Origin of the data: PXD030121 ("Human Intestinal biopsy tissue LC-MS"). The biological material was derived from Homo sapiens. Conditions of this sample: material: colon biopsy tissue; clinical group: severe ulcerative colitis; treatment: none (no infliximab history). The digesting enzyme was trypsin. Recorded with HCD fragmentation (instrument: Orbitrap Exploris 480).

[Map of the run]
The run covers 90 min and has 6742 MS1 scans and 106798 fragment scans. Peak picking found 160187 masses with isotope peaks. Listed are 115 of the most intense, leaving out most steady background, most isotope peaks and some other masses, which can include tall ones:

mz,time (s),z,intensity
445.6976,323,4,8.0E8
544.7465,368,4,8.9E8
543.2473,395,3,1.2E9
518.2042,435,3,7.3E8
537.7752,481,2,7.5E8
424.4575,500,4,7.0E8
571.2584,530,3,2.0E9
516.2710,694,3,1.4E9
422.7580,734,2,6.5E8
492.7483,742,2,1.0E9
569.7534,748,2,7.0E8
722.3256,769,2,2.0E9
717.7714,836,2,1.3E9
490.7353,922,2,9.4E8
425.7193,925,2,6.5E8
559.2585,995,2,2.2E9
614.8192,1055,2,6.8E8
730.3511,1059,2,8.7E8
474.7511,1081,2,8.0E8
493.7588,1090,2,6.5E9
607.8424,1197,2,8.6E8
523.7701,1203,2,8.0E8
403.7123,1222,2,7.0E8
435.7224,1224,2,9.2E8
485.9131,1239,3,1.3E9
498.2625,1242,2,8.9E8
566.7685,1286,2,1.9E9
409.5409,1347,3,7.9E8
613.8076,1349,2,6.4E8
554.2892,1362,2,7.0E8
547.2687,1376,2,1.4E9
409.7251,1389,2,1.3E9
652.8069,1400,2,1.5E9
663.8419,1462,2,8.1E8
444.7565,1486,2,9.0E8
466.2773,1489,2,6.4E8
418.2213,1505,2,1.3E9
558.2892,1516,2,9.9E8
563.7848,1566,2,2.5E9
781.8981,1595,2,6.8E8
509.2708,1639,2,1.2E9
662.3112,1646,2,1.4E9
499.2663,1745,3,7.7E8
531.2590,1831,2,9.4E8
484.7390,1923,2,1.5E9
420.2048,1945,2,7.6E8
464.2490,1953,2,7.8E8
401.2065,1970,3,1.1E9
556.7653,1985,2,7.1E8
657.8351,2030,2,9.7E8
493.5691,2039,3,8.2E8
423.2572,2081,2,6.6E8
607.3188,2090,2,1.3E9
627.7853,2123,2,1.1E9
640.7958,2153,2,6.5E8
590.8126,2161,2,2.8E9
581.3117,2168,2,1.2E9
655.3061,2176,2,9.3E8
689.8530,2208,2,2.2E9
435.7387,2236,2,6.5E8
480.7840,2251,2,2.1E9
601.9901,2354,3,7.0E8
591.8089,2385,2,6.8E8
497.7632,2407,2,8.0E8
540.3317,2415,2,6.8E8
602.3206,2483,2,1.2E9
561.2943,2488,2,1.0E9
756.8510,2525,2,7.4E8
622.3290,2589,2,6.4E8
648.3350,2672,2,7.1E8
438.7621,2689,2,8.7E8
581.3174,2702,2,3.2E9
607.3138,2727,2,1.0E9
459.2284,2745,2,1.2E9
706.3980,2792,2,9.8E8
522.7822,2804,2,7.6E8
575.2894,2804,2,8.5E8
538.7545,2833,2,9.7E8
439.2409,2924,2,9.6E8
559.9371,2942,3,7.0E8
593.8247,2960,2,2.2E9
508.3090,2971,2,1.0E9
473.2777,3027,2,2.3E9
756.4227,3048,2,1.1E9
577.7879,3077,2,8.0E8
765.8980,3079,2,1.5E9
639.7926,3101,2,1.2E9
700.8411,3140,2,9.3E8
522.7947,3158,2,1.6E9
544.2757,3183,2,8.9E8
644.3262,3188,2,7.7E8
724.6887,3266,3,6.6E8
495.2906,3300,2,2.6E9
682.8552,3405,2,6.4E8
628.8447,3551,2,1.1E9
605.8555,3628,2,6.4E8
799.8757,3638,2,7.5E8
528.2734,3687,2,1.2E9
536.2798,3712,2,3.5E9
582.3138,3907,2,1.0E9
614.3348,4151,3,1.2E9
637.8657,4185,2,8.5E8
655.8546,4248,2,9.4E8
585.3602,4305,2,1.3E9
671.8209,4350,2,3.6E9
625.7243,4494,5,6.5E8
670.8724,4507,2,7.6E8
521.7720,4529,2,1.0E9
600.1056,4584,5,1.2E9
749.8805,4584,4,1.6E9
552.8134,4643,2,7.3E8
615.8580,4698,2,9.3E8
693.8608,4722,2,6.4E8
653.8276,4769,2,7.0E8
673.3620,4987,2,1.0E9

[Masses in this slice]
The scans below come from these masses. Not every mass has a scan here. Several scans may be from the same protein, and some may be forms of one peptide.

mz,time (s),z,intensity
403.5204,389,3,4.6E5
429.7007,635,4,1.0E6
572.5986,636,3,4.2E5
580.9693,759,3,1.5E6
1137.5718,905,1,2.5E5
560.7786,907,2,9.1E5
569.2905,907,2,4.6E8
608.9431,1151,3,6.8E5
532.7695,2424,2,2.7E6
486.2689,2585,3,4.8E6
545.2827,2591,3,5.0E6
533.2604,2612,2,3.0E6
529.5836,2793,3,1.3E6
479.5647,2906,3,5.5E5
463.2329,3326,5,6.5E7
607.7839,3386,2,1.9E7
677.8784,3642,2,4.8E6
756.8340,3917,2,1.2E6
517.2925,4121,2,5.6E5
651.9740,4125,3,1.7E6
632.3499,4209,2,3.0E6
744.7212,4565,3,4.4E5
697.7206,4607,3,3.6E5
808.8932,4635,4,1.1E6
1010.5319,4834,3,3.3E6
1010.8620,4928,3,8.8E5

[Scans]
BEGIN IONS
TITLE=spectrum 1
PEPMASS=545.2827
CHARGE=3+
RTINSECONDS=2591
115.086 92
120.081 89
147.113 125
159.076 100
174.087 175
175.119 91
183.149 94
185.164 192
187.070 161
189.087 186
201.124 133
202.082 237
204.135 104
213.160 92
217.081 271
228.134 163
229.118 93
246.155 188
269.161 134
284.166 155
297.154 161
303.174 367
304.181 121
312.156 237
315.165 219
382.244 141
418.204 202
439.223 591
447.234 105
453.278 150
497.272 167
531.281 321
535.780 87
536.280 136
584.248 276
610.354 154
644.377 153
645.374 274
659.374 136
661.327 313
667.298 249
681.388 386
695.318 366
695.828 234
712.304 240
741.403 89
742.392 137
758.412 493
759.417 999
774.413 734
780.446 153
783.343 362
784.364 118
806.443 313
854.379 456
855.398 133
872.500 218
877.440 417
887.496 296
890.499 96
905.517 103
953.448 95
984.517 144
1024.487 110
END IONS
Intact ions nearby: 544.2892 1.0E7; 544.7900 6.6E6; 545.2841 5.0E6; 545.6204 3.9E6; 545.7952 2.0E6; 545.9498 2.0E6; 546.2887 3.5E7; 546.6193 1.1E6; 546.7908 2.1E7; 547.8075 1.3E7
Assigned peaks: 147.11 y1, 584.25 y4, 712.30 y5, 783.34 y6, 854.38 y7, 953.45 y8, 1024.49 y9, 229.12 b2, 497.27 b4, 610.35 b5, 681.39 b6, 905.52 b9-17, 201.12 a2, 382.24 internal-PK[Carbamyl]I, 453.28 internal-PK[Carbamyl]IA
ID: LDPK[Carbamyl]IAVAAQNC[Carbamidomethyl]YK - highly likely
Source protein: Triosephosphate isomerase (TPI1, P60174)

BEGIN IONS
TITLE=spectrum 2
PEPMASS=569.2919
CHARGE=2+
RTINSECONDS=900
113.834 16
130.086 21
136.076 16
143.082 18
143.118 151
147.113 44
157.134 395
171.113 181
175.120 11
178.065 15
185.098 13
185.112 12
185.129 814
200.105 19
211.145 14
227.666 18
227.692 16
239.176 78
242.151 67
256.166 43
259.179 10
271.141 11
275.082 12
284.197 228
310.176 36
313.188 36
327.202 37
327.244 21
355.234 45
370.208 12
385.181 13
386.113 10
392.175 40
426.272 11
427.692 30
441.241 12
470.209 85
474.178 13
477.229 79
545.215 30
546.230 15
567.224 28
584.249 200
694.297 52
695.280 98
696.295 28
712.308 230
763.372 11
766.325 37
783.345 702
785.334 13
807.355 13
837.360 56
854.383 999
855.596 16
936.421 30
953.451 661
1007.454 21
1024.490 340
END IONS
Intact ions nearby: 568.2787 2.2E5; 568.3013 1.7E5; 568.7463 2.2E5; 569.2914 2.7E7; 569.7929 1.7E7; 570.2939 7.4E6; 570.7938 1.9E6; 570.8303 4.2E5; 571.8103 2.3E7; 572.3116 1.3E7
Compared with scan 1, this peptide measures about 496.26 Da lighter. Recurring here: scan 1's y1, y4, y5, y6, y7, y8 and y9. Shifted by that mass: scan 1's b6 to 185.13 (b2 here).
Assigned peaks: 147.11 y1, 310.18 y2, 470.21 y3, 584.25 y4, 712.31 y5, 783.35 y6, 392.18 y6^2+, 854.38 y7, 427.69 y7^2+, 953.45 y8, 477.23 y8^2+, 1024.49 y9, 185.13 b2, 284.20 b3, 355.23 b4, 426.27 b5, 130.09 y1-17, 567.22 y4-17, 695.28 y5-17, 766.33 y6-17, 837.36 y7-17, 936.42 y8-17, 1007.45 y9-17, 157.13 a2, 143.08 internal-AA, 143.12 internal-AV-28, 171.11 internal-AV, 200.11 internal-AQ, 242.15 internal-AVA, 271.14 internal-AAQ, 275.08 internal-NC[Carbamidomethyl], 313.19 internal-AVAA, 370.21 internal-VAAQ, 385.18 internal-AAQN, 474.18 internal-AQNC[Carbamidomethyl], 136.08 imm Y
ID: IAVAAQNC[Carbamidomethyl]YK - almost certain
Source protein: Triosephosphate isomerase (TPI1, P60174)

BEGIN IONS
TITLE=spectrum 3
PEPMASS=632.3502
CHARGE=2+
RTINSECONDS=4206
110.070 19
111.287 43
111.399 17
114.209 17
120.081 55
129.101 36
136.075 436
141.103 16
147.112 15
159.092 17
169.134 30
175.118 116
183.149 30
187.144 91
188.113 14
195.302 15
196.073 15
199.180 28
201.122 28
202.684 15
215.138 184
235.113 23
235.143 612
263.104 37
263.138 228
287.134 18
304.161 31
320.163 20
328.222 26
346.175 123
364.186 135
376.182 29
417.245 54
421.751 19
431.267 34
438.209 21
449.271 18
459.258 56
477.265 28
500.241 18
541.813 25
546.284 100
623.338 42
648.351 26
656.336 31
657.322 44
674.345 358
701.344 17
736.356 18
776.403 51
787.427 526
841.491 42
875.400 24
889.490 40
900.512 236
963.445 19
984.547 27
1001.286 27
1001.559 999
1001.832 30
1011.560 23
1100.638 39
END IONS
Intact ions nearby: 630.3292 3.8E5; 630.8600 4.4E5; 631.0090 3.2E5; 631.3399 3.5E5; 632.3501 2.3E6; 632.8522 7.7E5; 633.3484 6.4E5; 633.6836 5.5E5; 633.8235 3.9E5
Assigned peaks: 175.12 y1, 304.16 y2, 417.25 y3, 546.28 y4, 674.35 y5, 787.43 y6, 900.51 y7, 1001.56 y8, 1100.64 y9, 263.14 b2, 364.19 b3, 477.27 b4, 287.13 y2-17, 656.34 y5-18, 657.32 y5-17, 541.81 y9-18^2+, 346.18 b3-18, 459.26 b4-18, 235.14 a2, 623.34 p-18^2+, 187.14 internal-TL-28, 201.12 internal-VT, 215.14 internal-TL, 328.22 internal-TLL, 136.08 imm Y
ID: YVTLLQELER - almost certain
Source protein: Rho guanine nucleotide exchange factor 6 (ARHGEF6, Q15052)

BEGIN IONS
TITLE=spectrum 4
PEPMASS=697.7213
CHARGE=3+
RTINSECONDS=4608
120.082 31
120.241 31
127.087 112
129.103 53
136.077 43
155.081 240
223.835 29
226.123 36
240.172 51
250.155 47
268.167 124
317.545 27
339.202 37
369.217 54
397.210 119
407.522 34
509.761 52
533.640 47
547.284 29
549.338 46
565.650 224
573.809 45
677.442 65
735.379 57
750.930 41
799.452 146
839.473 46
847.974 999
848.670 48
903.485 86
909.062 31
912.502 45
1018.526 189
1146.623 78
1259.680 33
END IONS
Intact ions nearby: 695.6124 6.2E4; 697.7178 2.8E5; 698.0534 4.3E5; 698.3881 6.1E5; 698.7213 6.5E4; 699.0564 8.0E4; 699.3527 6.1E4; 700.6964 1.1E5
Assigned peaks: 735.38 y6, 1018.53 y8, 509.76 y8^2+, 1146.62 y9, 573.81 y9^2+, 1259.68 y10, 750.93 y12^2+, 799.45 y13^2+, 847.97 y14^2+, 912.50 y15^2+, 155.08 b2, 268.17 b3, 397.21 b4, 839.47 y14-17^2+, 903.49 y15-18^2+, 250.16 b3-18, 127.09 a2, 240.17 a3, 369.22 a4, 339.20 internal-PQI, 549.34 internal-PPQII, 677.44 internal-PPQIIK
ID: GPLEPPQIIKPWSLSC[Carbamidomethyl]LR - almost certain
Source protein: Rho guanine nucleotide exchange factor 6 (ARHGEF6, Q15052)

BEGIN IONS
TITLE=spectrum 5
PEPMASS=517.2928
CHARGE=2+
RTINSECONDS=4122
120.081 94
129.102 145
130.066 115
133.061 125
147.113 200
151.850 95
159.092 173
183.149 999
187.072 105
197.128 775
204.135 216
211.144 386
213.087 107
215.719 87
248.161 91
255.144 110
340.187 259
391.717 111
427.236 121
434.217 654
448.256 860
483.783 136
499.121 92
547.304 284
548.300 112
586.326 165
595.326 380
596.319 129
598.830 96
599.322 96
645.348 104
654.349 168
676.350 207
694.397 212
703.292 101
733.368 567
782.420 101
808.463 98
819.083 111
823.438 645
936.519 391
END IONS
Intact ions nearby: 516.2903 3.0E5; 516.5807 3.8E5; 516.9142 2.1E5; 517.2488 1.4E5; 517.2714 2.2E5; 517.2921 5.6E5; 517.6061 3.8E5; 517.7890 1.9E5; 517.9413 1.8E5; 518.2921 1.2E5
Assigned peaks: 147.11 y1, 204.14 y2, 448.26 y4, 595.33 y5, 694.40 y6, 823.44 y7, 936.52 y8, 211.14 b2, 340.19 b3, 586.33 b5, 129.10 y1-18, 183.15 a2, 120.08 imm F
ID: PLEVFPFGK - almost certain
Source protein: Complement receptor type 1 (CR1, P17927)

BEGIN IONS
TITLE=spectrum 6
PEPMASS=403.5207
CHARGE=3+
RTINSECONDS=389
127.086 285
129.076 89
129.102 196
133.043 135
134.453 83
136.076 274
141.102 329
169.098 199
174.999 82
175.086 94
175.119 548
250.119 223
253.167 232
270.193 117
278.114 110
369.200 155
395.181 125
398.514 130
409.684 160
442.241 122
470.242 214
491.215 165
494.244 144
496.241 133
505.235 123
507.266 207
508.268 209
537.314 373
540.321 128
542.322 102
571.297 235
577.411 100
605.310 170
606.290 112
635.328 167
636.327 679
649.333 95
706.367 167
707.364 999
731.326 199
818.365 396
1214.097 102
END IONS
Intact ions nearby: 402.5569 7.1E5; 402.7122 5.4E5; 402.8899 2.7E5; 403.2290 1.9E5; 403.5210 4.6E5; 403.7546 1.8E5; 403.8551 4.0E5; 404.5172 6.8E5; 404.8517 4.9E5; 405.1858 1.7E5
Assigned peaks: 175.12 y1, 369.20 y3, 571.30 y5, 731.33 y6, 818.37 y7, 409.68 y7^2+, 491.22 y8^2+, 133.04 imm C(cam), 136.08 imm Y
ID: INYSC[Carbamidomethyl]TTGHR - almost certain
Source protein: Complement receptor type 1 (CR1, P17927) (or a close relative)

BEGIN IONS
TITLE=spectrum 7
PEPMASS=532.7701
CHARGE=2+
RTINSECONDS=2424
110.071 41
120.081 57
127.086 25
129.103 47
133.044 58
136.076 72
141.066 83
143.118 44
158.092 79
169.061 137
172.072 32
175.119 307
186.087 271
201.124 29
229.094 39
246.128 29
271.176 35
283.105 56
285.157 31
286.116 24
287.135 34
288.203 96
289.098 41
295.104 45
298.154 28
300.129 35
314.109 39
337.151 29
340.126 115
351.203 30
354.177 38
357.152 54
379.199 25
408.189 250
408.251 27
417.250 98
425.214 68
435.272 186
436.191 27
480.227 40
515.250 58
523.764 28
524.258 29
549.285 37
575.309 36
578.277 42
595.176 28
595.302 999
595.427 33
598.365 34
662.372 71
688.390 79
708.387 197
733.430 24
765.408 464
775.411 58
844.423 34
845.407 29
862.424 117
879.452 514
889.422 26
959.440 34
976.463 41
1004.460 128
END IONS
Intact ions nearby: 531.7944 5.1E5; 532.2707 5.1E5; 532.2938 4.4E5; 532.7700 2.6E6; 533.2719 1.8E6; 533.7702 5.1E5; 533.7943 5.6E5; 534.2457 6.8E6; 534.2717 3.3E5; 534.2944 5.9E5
Assigned peaks: 175.12 y1, 288.20 y2, 435.27 y3, 595.30 y4, 298.15 y4^2+, 708.39 y5, 765.41 y6, 879.45 y7, 186.09 b2, 300.13 b3, 357.15 b4, 271.18 y2-17, 578.28 y4-17, 862.42 y7-17, 976.46 y8-17, 169.06 b2-17, 283.11 b3-17, 340.13 b4-17, 158.09 a2, 523.76 p-18^2+, 524.26 p-17^2+, 172.07 internal-NG, 229.09 internal-NN, 285.16 internal-NGI, 286.12 internal-NNG, 120.08 imm F, 133.04 imm C(cam)
ID: ANNGIC[Carbamidomethyl]FLR - almost certain
Source protein: Glutamine--tRNA ligase (QARS1, P47897)

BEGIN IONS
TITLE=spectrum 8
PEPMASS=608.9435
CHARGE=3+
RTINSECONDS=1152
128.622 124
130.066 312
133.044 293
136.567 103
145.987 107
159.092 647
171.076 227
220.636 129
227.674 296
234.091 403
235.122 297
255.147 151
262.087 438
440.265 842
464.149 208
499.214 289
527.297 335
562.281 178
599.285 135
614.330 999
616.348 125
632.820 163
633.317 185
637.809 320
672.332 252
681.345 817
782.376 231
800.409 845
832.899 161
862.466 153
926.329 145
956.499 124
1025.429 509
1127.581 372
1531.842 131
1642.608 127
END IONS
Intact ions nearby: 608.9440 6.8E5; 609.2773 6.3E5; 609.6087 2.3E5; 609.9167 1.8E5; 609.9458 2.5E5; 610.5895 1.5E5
Assigned peaks: 440.27 y4, 220.64 y4^2+, 527.30 y5, 614.33 y6, 800.41 y7, 956.50 y9, 632.82 y12^2+, 681.35 y13^2+, 782.38 y15^2+, 832.90 y16^2+, 262.09 b2, 464.15 b4, 1025.43 b10, 255.15 y2-17, 672.33 y13-18^2+, 133.04 a1, 234.09 a2, 235.12 internal-PH, 562.28 internal-PHGNGV, 159.09 imm W, 633.32 y12^2+ 13C
ID: C[Carbamidomethyl]TSDPHGNGVWSSPAPR - almost certain
Source protein: Complement receptor type 1 (CR1, P17927)

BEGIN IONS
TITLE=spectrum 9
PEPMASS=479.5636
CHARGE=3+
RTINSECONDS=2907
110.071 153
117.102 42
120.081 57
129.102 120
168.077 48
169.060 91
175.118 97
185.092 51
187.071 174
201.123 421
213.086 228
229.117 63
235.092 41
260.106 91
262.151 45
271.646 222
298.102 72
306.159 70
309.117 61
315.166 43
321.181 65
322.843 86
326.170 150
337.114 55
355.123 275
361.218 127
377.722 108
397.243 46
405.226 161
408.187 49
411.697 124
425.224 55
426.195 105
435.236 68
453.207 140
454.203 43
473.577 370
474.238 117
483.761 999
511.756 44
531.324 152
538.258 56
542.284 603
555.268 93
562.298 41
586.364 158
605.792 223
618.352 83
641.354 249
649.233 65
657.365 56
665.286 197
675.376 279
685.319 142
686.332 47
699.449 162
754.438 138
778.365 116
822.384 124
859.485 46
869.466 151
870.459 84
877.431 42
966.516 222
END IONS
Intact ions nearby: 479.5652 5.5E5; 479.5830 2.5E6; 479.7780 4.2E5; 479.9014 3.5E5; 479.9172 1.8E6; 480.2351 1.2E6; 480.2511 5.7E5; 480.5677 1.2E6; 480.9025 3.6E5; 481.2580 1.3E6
Assigned peaks: 175.12 y1, 262.15 y2, 361.22 y3, 531.32 y5, 618.35 y6, 675.38 y7, 859.49 y9, 649.23 b6, 657.37 y7-18, 235.09 a2
ID: MMADEALGSGLVSR - highly likely
Source protein: Delta(3,5)-Delta(2,4)-dienoyl-CoA isomerase, mitochondrial (ECH1, Q13011)
Likely interfering peptide: QGEGVPDLVHVMR/3 at m/z 479.58, with 306.16 y2, 405.23 y3, 542.28 y4, 641.35 y5, 754.44 y6, 869.47 y7, 966.52 y8

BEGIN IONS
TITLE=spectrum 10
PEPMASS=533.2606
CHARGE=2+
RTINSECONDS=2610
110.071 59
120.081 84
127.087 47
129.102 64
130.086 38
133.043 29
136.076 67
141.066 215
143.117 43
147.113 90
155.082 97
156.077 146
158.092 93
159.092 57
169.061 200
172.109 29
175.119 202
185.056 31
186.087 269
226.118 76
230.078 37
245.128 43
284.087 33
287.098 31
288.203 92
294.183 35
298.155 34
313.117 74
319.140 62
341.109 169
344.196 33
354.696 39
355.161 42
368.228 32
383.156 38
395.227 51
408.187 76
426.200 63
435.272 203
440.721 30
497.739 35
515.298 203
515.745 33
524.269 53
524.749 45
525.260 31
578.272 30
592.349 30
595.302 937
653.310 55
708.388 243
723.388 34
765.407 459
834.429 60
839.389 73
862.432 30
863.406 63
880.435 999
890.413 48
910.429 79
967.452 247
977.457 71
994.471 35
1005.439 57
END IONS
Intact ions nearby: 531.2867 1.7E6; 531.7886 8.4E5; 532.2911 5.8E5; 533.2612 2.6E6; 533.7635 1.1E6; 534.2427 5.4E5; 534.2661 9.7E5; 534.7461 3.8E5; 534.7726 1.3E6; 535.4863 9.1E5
Compared with scan 7, this peptide measures about 0.98 Da heavier. The peaks in common include that scan's b2, y1, y2, y3, y4, y4^2+, y5 and y6. Shifted by that mass: scan 7's y7 to 880.44.
Assigned peaks: 175.12 y1, 288.20 y2, 435.27 y3, 595.30 y4, 298.16 y4^2+, 708.39 y5, 354.70 y5^2+, 765.41 y6, 880.44 y7, 440.72 y7^2+, 994.47 y8, 497.74 y8^2+, 186.09 b2, 578.27 y4-17, 863.41 y7-17, 977.46 y8-17, 169.06 b2-17, 284.09 b3-17, 341.11 b4-17, 158.09 a2, 524.75 p-17^2+, 230.08 internal-NN[Deamidated], 287.10 internal-NN[Deamidated]G, 120.08 imm F, 133.04 imm C(cam)
ID: ANN[Deamidated]GIC[Carbamidomethyl]FLR - almost certain
Source protein: Glutamine--tRNA ligase (QARS1, P47897)

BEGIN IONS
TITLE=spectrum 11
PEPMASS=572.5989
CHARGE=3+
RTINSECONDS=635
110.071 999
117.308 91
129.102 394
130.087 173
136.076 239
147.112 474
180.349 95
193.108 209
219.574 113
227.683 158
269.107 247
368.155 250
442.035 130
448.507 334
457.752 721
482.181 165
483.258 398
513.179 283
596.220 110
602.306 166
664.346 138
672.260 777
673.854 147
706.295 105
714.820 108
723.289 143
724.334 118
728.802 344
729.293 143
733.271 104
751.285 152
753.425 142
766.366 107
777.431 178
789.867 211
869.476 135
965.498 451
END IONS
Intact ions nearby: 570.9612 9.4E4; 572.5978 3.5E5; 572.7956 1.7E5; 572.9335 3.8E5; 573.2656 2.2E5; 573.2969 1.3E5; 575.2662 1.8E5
Assigned peaks: 147.11 y1, 753.43 y6, 965.50 y8, 483.26 y8^2+, 602.31 y10^2+, 724.33 y12^2+, 789.87 y13^2+, 269.11 b2, 513.18 b4, 751.29 b6, 482.18 b8^2+, 672.26 b11^2+, 728.80 b12^2+, 129.10 y1-18, 130.09 y1-17, 596.22 b5-18, 733.27 b6-18, 723.29 a6, 110.07 imm H
ID: HMEDTHPDHQDILK - almost certain
Source protein: Rho guanine nucleotide exchange factor 6 (ARHGEF6, Q15052)

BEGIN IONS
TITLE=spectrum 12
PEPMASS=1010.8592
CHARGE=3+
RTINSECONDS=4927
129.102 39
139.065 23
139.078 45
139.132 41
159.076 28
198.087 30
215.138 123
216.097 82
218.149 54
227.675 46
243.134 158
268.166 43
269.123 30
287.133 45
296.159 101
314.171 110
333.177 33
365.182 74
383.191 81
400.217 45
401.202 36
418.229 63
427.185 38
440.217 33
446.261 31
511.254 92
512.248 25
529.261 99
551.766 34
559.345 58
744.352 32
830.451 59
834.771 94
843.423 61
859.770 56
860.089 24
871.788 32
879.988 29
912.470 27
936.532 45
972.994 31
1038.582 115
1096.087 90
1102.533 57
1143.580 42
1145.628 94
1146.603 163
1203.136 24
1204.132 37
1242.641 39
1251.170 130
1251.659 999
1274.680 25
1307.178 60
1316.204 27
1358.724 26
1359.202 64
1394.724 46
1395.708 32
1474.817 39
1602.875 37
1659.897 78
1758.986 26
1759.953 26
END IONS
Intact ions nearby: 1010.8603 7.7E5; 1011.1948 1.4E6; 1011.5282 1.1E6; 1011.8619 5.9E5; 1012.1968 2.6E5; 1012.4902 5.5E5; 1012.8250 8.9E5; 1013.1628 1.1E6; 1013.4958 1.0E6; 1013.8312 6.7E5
Assigned peaks: 218.15 y2, 333.18 y3, 446.26 y4, 559.35 y5, 1146.60 y10, 1474.82 y13, 1602.88 y15, 1659.90 y16, 830.45 y16^2+, 879.99 y17^2+, 936.53 y18^2+, 1038.58 y20^2+, 1096.09 y21^2+, 1145.63 y22^2+, 1203.14 y23^2+, 1251.66 y24^2+, 1359.20 y26^2+, 1394.72 y27^2+, 243.13 b2, 314.17 b3, 401.20 b4, 529.26 b5, 129.10 y1-18, 1307.18 y25-17^2+, 296.16 b3-18, 383.19 b4-18, 511.25 b5-18, 215.14 a2, 159.08 internal-AS, 198.09 internal-SQ-18, 216.10 internal-SQ, 269.12 internal-ASQ-18, 287.13 internal-ASQ, 400.22 internal-LASQ, 427.19 internal-PDVD, 440.22 internal-QPDV
ID: ELASQPDVDGFLVGGASLKPEFVDIIN[Deamidated]AK - almost certain
Source protein: Triosephosphate isomerase (TPI1, P60174)

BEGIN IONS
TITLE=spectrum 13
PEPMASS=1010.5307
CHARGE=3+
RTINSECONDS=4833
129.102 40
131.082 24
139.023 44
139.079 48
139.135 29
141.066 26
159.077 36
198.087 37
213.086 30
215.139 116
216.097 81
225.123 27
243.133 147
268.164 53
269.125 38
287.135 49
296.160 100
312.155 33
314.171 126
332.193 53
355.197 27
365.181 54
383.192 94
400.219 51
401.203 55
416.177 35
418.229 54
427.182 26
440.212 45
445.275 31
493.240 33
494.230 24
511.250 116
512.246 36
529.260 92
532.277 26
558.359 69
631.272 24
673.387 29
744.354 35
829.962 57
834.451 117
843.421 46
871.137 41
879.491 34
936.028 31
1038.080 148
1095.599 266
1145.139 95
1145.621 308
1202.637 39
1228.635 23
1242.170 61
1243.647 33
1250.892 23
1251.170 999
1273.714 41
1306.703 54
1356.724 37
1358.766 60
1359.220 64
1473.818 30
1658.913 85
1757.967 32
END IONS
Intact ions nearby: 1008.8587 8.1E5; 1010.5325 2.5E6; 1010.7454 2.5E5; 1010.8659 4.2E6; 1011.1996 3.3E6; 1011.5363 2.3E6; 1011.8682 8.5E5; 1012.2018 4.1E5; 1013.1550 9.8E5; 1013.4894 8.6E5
Against scan 12, this peptide measures about 0.99 Da lighter. The peaks in common include that scan's b2, b3, b4 and b5. Shifted by that mass: that scan's y3 to 332.19, y4 to 445.28, y5 to 558.36, y10 to 1145.62, y13 to 1473.82.
Assigned peaks: 332.19 y3, 445.28 y4, 558.36 y5, 673.39 y6, 1145.62 y10, 1273.71 y11, 1473.82 y13, 1658.91 y16, 829.96 y16^2+, 1757.97 y17, 879.49 y17^2+, 936.03 y18^2+, 1038.08 y20^2+, 1095.60 y21^2+, 1145.14 y22^2+, 1202.64 y23^2+, 1251.17 y24^2+, 243.13 b2, 314.17 b3, 401.20 b4, 529.26 b5, 129.10 y1-18, 1242.17 y24-18^2+, 225.12 b2-18, 296.16 b3-18, 383.19 b4-18, 511.25 b5-18, 215.14 a2, 131.08 internal-AS-28, 141.07 internal-AS-18, 159.08 internal-AS, 198.09 internal-SQ-18, 213.09 internal-PD, 216.10 internal-SQ, 269.13 internal-ASQ-18, 287.14 internal-ASQ, 312.16 internal-PDV, 355.20 internal-KPE, 400.22 internal-LASQ, 427.18 internal-PDVD, 440.21 internal-QPDV, 631.27 internal-PDVDGF
ID: ELASQPDVDGFLVGGASLKPEFVDIINAK - almost certain
Source protein: Triosephosphate isomerase (TPI1, P60174)

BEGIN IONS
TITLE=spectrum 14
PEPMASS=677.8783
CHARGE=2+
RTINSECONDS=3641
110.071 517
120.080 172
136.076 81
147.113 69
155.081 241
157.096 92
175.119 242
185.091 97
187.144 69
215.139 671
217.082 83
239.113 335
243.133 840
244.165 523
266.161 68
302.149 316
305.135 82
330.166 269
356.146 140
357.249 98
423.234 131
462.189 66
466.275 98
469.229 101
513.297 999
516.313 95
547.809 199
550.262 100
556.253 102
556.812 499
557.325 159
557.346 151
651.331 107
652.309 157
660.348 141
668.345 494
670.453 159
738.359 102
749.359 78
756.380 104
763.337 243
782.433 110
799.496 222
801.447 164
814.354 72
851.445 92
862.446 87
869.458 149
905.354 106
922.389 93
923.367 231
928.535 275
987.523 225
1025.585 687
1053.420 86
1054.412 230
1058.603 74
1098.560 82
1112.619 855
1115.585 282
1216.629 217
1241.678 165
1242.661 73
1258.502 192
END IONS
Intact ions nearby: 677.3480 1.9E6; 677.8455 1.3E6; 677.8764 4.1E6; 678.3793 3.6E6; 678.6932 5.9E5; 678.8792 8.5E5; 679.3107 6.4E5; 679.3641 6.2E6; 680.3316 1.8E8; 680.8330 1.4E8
Assigned peaks: 147.11 y1, 244.17 y2, 357.25 y3, 670.45 y6, 799.50 y7, 928.54 y8, 1025.59 y9, 513.30 y9^2+, 1112.62 y10, 556.81 y10^2+, 243.13 b2, 330.17 b3, 547.81 y10-18^2+, 215.14 a2, 157.10 internal-SP-28, 185.09 internal-SP, 217.08 internal-ES, 356.15 internal-PEE, 469.23 internal-PEEI
ID: IESPEEISLLPK - almost certain
Source protein: 5-formyltetrahydrofolate cyclo-ligase (MTHFS, P49914)
Likely interfering peptide: HTQWGLDLLDR/2 at m/z 677.35, with 175.12 y1, 239.11 b2, 516.31 y4, 801.45 y7, 987.52 y8, 1115.59 y9, 1216.63 y10

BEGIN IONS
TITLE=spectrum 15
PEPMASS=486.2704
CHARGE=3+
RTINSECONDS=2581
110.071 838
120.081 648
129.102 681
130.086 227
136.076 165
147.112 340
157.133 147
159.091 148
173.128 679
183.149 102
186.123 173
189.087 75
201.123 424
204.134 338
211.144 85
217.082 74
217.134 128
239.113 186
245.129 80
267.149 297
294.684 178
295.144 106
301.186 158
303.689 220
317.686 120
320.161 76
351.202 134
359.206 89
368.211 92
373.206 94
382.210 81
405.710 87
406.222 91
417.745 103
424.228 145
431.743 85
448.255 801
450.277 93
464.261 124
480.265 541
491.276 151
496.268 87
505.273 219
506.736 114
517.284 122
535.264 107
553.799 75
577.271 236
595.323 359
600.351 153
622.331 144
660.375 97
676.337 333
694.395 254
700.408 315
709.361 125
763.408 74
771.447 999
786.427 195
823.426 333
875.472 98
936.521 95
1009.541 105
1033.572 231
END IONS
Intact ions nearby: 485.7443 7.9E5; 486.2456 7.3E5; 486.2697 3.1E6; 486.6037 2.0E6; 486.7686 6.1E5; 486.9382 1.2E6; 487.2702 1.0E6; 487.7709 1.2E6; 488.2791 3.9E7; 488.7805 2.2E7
Compared with scan 5, this peptide measures about 423.22 Da heavier. Recurring here: that scan's y1, y2, y4, y5, y6, y7 and y8. Shifted by that mass: that scan's b3 to 763.41 (b7 here), b5 to 1009.54 (b9 here).
Assigned peaks: 147.11 y1, 204.13 y2, 351.20 y3, 448.26 y4, 595.32 y5, 694.40 y6, 823.43 y7, 936.52 y8, 1033.57 y9, 517.28 y9^2+, 660.38 y12^2+, 239.11 b2, 424.23 b4, 317.69 b6^2+, 763.41 b7, 382.21 b7^2+, 431.74 b8^2+, 1009.54 b9, 505.27 b9^2+, 553.80 b10^2+, 129.10 y1-18, 130.09 y1-17, 186.12 y2-18, 406.22 b4-18, 373.21 b7-18^2+, 496.27 b9-18^2+, 480.27 p-18^3+, 183.15 internal-PL-28, 211.14 internal-PL, 217.13 internal-FP-28, 245.13 internal-FP, 110.07 imm H, 120.08 imm F
ID: HTGKPLEVFPFGK - almost certain
Source protein: Complement receptor type 1 (CR1, P17927)

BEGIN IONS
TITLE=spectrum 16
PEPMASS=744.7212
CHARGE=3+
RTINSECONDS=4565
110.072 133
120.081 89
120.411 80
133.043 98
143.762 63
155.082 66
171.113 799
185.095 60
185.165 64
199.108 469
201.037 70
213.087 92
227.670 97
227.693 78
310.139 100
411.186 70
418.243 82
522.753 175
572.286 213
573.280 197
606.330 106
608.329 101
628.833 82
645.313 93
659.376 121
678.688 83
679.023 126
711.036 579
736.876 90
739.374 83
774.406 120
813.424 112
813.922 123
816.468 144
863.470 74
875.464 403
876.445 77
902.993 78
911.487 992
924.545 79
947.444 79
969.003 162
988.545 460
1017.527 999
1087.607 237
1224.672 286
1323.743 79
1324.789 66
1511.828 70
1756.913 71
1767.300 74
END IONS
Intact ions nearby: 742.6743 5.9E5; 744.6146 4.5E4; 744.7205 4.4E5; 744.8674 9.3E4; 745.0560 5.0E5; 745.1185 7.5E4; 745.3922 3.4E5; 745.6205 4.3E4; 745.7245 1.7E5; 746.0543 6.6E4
Assigned peaks: 418.24 y4, 659.38 y6, 774.41 y7, 875.46 y8, 988.55 y9, 1087.61 y10, 1224.67 y11, 1323.74 y12, 1511.83 y14, 813.42 y15^2+, 911.49 y17^2+, 969.00 y18^2+, 1017.53 y19^2+, 678.69 y19^3+, 711.04 y20^3+, 199.11 b2, 411.19 b4, 573.28 b11^2+, 171.11 a2, 213.09 internal-PD, 310.14 internal-PPD, 110.07 imm H, 679.02 y19^3+ 13C, 813.92 y15^2+ 13C
ID: TPPDPVNGMVHVITDIQVGSR - almost certain
Source protein: Complement receptor type 1 (CR1, P17927)

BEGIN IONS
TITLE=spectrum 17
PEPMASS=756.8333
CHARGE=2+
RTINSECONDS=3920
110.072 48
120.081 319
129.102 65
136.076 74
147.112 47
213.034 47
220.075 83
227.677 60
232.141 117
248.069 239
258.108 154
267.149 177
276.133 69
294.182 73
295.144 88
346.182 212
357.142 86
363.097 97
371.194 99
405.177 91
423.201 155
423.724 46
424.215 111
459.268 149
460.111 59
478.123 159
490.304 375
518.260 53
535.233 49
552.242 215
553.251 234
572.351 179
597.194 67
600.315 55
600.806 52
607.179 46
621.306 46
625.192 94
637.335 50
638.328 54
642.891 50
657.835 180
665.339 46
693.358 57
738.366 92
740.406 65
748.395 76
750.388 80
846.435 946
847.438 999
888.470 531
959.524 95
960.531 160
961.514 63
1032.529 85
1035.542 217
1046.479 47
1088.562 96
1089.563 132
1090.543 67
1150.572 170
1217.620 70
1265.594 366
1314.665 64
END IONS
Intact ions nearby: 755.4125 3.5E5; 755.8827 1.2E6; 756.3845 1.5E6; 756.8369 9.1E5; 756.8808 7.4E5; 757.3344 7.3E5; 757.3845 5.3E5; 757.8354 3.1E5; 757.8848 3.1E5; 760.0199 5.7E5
Assigned peaks: 232.14 y2, 346.18 y3, 459.27 y4, 572.35 y5, 888.47 y8, 1035.54 y9, 1150.57 y10, 1265.59 y11, 248.07 b2, 363.10 b3, 478.12 b4, 625.19 b5, 740.41 y7-17, 460.11 b4-18, 607.18 b5-18, 220.08 a2, 597.19 a5, 120.08 imm F
ID: SC[Carbamidomethyl]DDFMGQLLNGR - almost certain
Source protein: Complement receptor type 1 (CR1, P17927)
Likely interfering peptide: FFQELPGSDPVFK/2 at m/z 755.88, with 147.11 y1, 294.18 y2, 295.14 b2, 423.20 b3, 490.30 y4, 552.24 b4, 846.44 y8, 959.52 y9, 1088.56 y10

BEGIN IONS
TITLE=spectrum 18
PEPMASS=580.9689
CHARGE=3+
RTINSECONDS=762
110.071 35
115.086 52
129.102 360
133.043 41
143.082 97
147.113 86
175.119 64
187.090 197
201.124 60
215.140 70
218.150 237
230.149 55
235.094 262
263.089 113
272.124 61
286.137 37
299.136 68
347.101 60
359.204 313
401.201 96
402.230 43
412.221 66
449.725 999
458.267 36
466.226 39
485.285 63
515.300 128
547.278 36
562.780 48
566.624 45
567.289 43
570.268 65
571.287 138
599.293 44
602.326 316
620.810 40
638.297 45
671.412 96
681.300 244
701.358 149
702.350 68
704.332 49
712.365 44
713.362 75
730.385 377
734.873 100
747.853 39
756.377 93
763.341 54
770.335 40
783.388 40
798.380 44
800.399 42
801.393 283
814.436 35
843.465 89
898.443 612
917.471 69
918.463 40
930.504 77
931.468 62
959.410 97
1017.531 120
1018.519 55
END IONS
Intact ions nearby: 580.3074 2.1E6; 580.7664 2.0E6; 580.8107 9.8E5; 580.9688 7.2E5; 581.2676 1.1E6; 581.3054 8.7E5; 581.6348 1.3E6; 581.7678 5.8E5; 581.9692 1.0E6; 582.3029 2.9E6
Assigned peaks: 147.11 y1, 730.39 y7, 843.47 y8, 712.37 b8, 898.44 b9, 129.10 y1-18, 620.81 y12-18^2+, 713.36 y14-17^2+
ID: GIQLADGGWLIPSNDGK - highly likely
Source protein: Breast cancer type 2 susceptibility protein (BRCA2, P51587)

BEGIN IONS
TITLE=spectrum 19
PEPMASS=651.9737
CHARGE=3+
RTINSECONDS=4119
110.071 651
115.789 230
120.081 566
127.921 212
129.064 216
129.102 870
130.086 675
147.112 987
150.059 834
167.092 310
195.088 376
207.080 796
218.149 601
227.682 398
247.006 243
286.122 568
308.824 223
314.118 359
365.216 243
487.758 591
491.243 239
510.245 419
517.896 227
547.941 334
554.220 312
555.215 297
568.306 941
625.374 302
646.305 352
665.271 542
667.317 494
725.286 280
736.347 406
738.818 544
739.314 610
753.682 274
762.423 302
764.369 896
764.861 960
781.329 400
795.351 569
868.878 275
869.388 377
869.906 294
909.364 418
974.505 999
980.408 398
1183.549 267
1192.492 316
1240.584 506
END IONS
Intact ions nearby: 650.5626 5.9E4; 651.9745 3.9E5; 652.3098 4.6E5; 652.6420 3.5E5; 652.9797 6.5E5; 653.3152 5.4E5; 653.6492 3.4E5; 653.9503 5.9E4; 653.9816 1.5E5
Assigned peaks: 147.11 y1, 218.15 y2, 365.22 y3, 625.37 y5, 762.42 y6, 974.51 y8, 487.76 y8^2+, 667.32 y11^2+, 764.37 y13^2+, 314.12 b3, 909.36 b8, 980.41 b9, 1192.49 b11, 665.27 b12^2+, 738.82 b13^2+, 795.35 b14^2+, 868.88 b15^2+, 129.10 y1-18, 130.09 y1-17, 286.12 a3, 646.31 p-17^3+, 167.09 internal-GH-28, 195.09 internal-GH, 110.07 imm H, 120.08 imm F, 739.31 b13^2+ 13C
ID: C[Pyro-carbamidomethyl]GILGHC[Carbamidomethyl]QAPDHFLFAK - more likely than not
Source protein: Complement receptor type 1 (CR1, P17927), if the peptide is right

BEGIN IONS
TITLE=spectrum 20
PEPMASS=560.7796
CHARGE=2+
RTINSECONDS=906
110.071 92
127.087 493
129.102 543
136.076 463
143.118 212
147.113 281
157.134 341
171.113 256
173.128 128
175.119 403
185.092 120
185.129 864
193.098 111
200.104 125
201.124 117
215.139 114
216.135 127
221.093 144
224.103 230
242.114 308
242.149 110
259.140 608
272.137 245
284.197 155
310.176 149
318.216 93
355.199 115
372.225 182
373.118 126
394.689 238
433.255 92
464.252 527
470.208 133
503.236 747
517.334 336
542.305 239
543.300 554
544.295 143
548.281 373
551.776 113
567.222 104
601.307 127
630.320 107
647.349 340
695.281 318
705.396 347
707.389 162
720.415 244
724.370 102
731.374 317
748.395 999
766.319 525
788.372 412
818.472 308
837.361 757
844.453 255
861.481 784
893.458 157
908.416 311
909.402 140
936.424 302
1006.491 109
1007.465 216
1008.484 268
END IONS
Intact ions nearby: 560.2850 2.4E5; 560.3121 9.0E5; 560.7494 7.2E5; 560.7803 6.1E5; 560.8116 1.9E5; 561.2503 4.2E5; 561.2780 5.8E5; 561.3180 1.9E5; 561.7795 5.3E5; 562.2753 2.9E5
Relative to scan 2, the neutral mass is about 17.02 Da lighter. Shared peaks include that scan's b2, b3, y1, y2 and y3. Moved by the same mass: scan 2's y4 to 567.22, y5 to 695.28, y6 to 766.32, y7 to 837.36, y8 to 936.42.
Assigned peaks: 147.11 y1, 310.18 y2, 470.21 y3, 567.22 y4, 695.28 y5, 766.32 y6, 837.36 y7, 936.42 y8, 1007.47 y9, 185.13 b2, 284.20 b3, 129.10 y1-18, 157.13 a2, 551.78 p-18^2+, 242.15 internal-AVA, 136.08 imm Y
ID: IAVAAQN[Ammonia-loss]C[Carbamidomethyl]YK - about even / IAVAAQ[Ammonia-loss]NC[Carbamidomethyl]YK - less likely
Source protein: Triosephosphate isomerase (TPI1, P60174), if the peptide is right

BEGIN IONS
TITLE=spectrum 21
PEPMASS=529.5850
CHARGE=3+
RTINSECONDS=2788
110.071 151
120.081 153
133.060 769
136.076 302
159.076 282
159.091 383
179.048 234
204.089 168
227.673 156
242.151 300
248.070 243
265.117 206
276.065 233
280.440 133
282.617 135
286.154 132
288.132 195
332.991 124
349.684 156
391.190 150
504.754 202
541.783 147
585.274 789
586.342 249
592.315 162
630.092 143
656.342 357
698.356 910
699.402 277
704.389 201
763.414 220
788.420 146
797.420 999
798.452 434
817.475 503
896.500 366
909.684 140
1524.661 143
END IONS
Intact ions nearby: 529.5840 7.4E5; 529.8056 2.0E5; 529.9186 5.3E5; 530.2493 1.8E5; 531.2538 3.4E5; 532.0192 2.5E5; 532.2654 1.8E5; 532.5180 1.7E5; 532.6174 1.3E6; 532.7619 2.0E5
Assigned peaks: 391.19 y3, 585.27 y5, 698.36 y6, 349.68 y6^2+, 797.42 y7, 896.50 y8, 541.78 y9^2+, 592.32 y10^2+, 656.34 y12^2+, 276.07 b2, 286.15 y2-18, 248.07 a2, 288.13 internal-TW, 110.07 imm H, 159.09 imm W
ID: DC[Carbamidomethyl]GATWVVLGHSER - almost certain
Source protein: Triosephosphate isomerase (TPI1, P60174)

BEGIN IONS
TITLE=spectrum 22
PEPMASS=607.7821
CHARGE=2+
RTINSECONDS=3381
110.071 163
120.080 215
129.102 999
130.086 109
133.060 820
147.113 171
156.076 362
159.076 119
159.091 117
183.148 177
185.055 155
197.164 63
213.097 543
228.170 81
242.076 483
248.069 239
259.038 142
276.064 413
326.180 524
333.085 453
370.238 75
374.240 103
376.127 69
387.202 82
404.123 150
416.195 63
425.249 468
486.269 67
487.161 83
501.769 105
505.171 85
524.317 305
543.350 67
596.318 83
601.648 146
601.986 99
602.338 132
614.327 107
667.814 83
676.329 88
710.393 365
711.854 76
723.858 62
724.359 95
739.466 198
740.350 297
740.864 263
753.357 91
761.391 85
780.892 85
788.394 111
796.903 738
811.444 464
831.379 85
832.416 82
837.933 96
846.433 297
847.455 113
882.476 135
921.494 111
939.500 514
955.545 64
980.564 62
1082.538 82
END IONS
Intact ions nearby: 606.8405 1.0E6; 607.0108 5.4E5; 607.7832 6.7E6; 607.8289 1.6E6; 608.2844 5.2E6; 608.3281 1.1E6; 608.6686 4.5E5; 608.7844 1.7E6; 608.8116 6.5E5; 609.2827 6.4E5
Relative to scan 21, this peptide measures about 372.18 Da lighter. The peaks in common include scan 21's b2. Shifted by that mass: that scan's y5 to 213.10 (y2 here), y6 to 326.18 (y3 here), y8 to 524.32 (y5 here).
Assigned peaks: 156.08 y1, 213.10 y2, 326.18 y3, 425.25 y4, 524.32 y5, 710.39 y6, 811.44 y7, 882.48 y8, 939.50 y9, 276.06 b2, 333.09 b3, 404.12 b4, 505.17 b5, 921.49 y9-18, 487.16 b5-18, 248.07 a2, 376.13 a4, 387.20 internal-TWV, 416.20 internal-GATW, 486.27 internal-TWVV, 110.07 imm H, 159.09 imm W
ID: DC[Carbamidomethyl]GATWVVLGH - almost certain
Source protein: Triosephosphate isomerase (TPI1, P60174)

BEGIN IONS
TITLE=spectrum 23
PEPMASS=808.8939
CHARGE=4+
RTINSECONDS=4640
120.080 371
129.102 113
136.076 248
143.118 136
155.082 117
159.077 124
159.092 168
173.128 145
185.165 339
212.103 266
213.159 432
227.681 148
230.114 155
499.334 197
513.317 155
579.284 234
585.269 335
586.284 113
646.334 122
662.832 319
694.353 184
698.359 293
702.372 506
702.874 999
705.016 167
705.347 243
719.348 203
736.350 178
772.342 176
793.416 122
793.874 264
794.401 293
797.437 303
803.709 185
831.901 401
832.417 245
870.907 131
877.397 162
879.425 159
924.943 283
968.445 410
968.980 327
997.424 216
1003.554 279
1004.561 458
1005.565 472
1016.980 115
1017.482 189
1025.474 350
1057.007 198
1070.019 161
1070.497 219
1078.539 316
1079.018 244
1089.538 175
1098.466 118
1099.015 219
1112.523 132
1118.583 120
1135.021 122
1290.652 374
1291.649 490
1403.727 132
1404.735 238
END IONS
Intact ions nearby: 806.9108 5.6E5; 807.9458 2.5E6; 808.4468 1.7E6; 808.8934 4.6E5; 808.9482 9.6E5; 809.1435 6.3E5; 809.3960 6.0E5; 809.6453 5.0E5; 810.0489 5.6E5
Assigned peaks: 585.27 y5, 698.36 y6, 797.44 y7, 736.35 y13^2+, 793.87 y14^2+, 879.43 y15^2+, 1078.54 y19^2+, 719.35 y19^3+, 877.40 b9, 1025.47 b20^2+, 870.91 y15-17^2+, 1070.02 y19-17^2+, 173.13 a2, 212.10 internal-GAT-18, 230.11 internal-GAT, 120.08 imm F, 159.09 imm W
ID: VTNGAFTGEISPGMIK[Carbamyl]DC[Carbamidomethyl]GATWVVLGHSER - about even
Source protein: Triosephosphate isomerase (TPI1, P60174), if the peptide is right

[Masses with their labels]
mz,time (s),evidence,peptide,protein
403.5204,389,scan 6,INYSC[Carbamidomethyl]TTGHR,CR1 (or a close relative)
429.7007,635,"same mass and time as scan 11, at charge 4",HMEDTHPDHQDILK,ARHGEF6
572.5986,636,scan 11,HMEDTHPDHQDILK,ARHGEF6
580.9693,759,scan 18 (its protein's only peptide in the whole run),GIQLADGGWLIPSNDGK,BRCA2 (rests on one peptide)
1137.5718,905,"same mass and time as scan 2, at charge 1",IAVAAQNC[Carbamidomethyl]YK,TPI1
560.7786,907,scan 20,IAVAAQN[Ammonia-loss]C[Carbamidomethyl]YK (uncertain),"TPI1, if the peptide is right"
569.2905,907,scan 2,IAVAAQNC[Carbamidomethyl]YK,TPI1
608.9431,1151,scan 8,C[Carbamidomethyl]TSDPHGNGVWSSPAPR,CR1
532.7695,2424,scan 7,ANNGIC[Carbamidomethyl]FLR,QARS1
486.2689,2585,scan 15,HTGKPLEVFPFGK,CR1
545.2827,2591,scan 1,LDPK[Carbamyl]IAVAAQNC[Carbamidomethyl]YK,TPI1
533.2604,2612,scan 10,ANN[Deamidated]GIC[Carbamidomethyl]FLR,QARS1
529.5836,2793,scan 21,DC[Carbamidomethyl]GATWVVLGHSER,TPI1
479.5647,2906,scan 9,MMADEALGSGLVSR,ECH1
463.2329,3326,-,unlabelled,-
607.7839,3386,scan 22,DC[Carbamidomethyl]GATWVVLGH,TPI1
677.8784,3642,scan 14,IESPEEISLLPK,MTHFS
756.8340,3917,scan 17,SC[Carbamidomethyl]DDFMGQLLNGR,CR1
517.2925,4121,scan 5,PLEVFPFGK,CR1
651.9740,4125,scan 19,C[Pyro-carbamidomethyl]GILGHC[Carbamidomethyl]QAPDHFLFAK (uncertain),"CR1, if the peptide is right"
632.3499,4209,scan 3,YVTLLQELER,ARHGEF6
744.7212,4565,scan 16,TPPDPVNGMVHVITDIQVGSR,CR1
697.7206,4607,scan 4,GPLEPPQIIKPWSLSC[Carbamidomethyl]LR,ARHGEF6
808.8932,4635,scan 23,VTNGAFTGEISPGMIK[Carbamyl]DC[Carbamidomethyl]GATWVVLGHSER (only a guess),"TPI1, if the peptide is right"
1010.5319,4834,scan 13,ELASQPDVDGFLVGGASLKPEFVDIINAK,TPI1
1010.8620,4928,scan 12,ELASQPDVDGFLVGGASLKPEFVDIIN[Deamidated]AK,TPI1

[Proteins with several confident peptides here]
- Scans 1, 2, 12, 13, 21 and 22: 5 peptides of Triosephosphate isomerase (TPI1, P60174). These scans cover residues 56-69, 86-99 and 220-248 of its 249 residues. Scans 20 and 23 may belong here too.
- Scans 3, 4 and 11: 3 peptides of Rho guanine nucleotide exchange factor 6 (ARHGEF6, Q15052). These scans cover residues 383-406 and 578-595 of its 776 residues.
- Scans 5, 6, 8, 15, 16 and 17: 6 peptides of Complement receptor type 1 (CR1, P17927). These scans cover residues 357-369, 432-444, 556-586 and 1370-1386 of its 2039 residues. 1 of the peptides could also come from a close relative. Scan 19 may belong here too.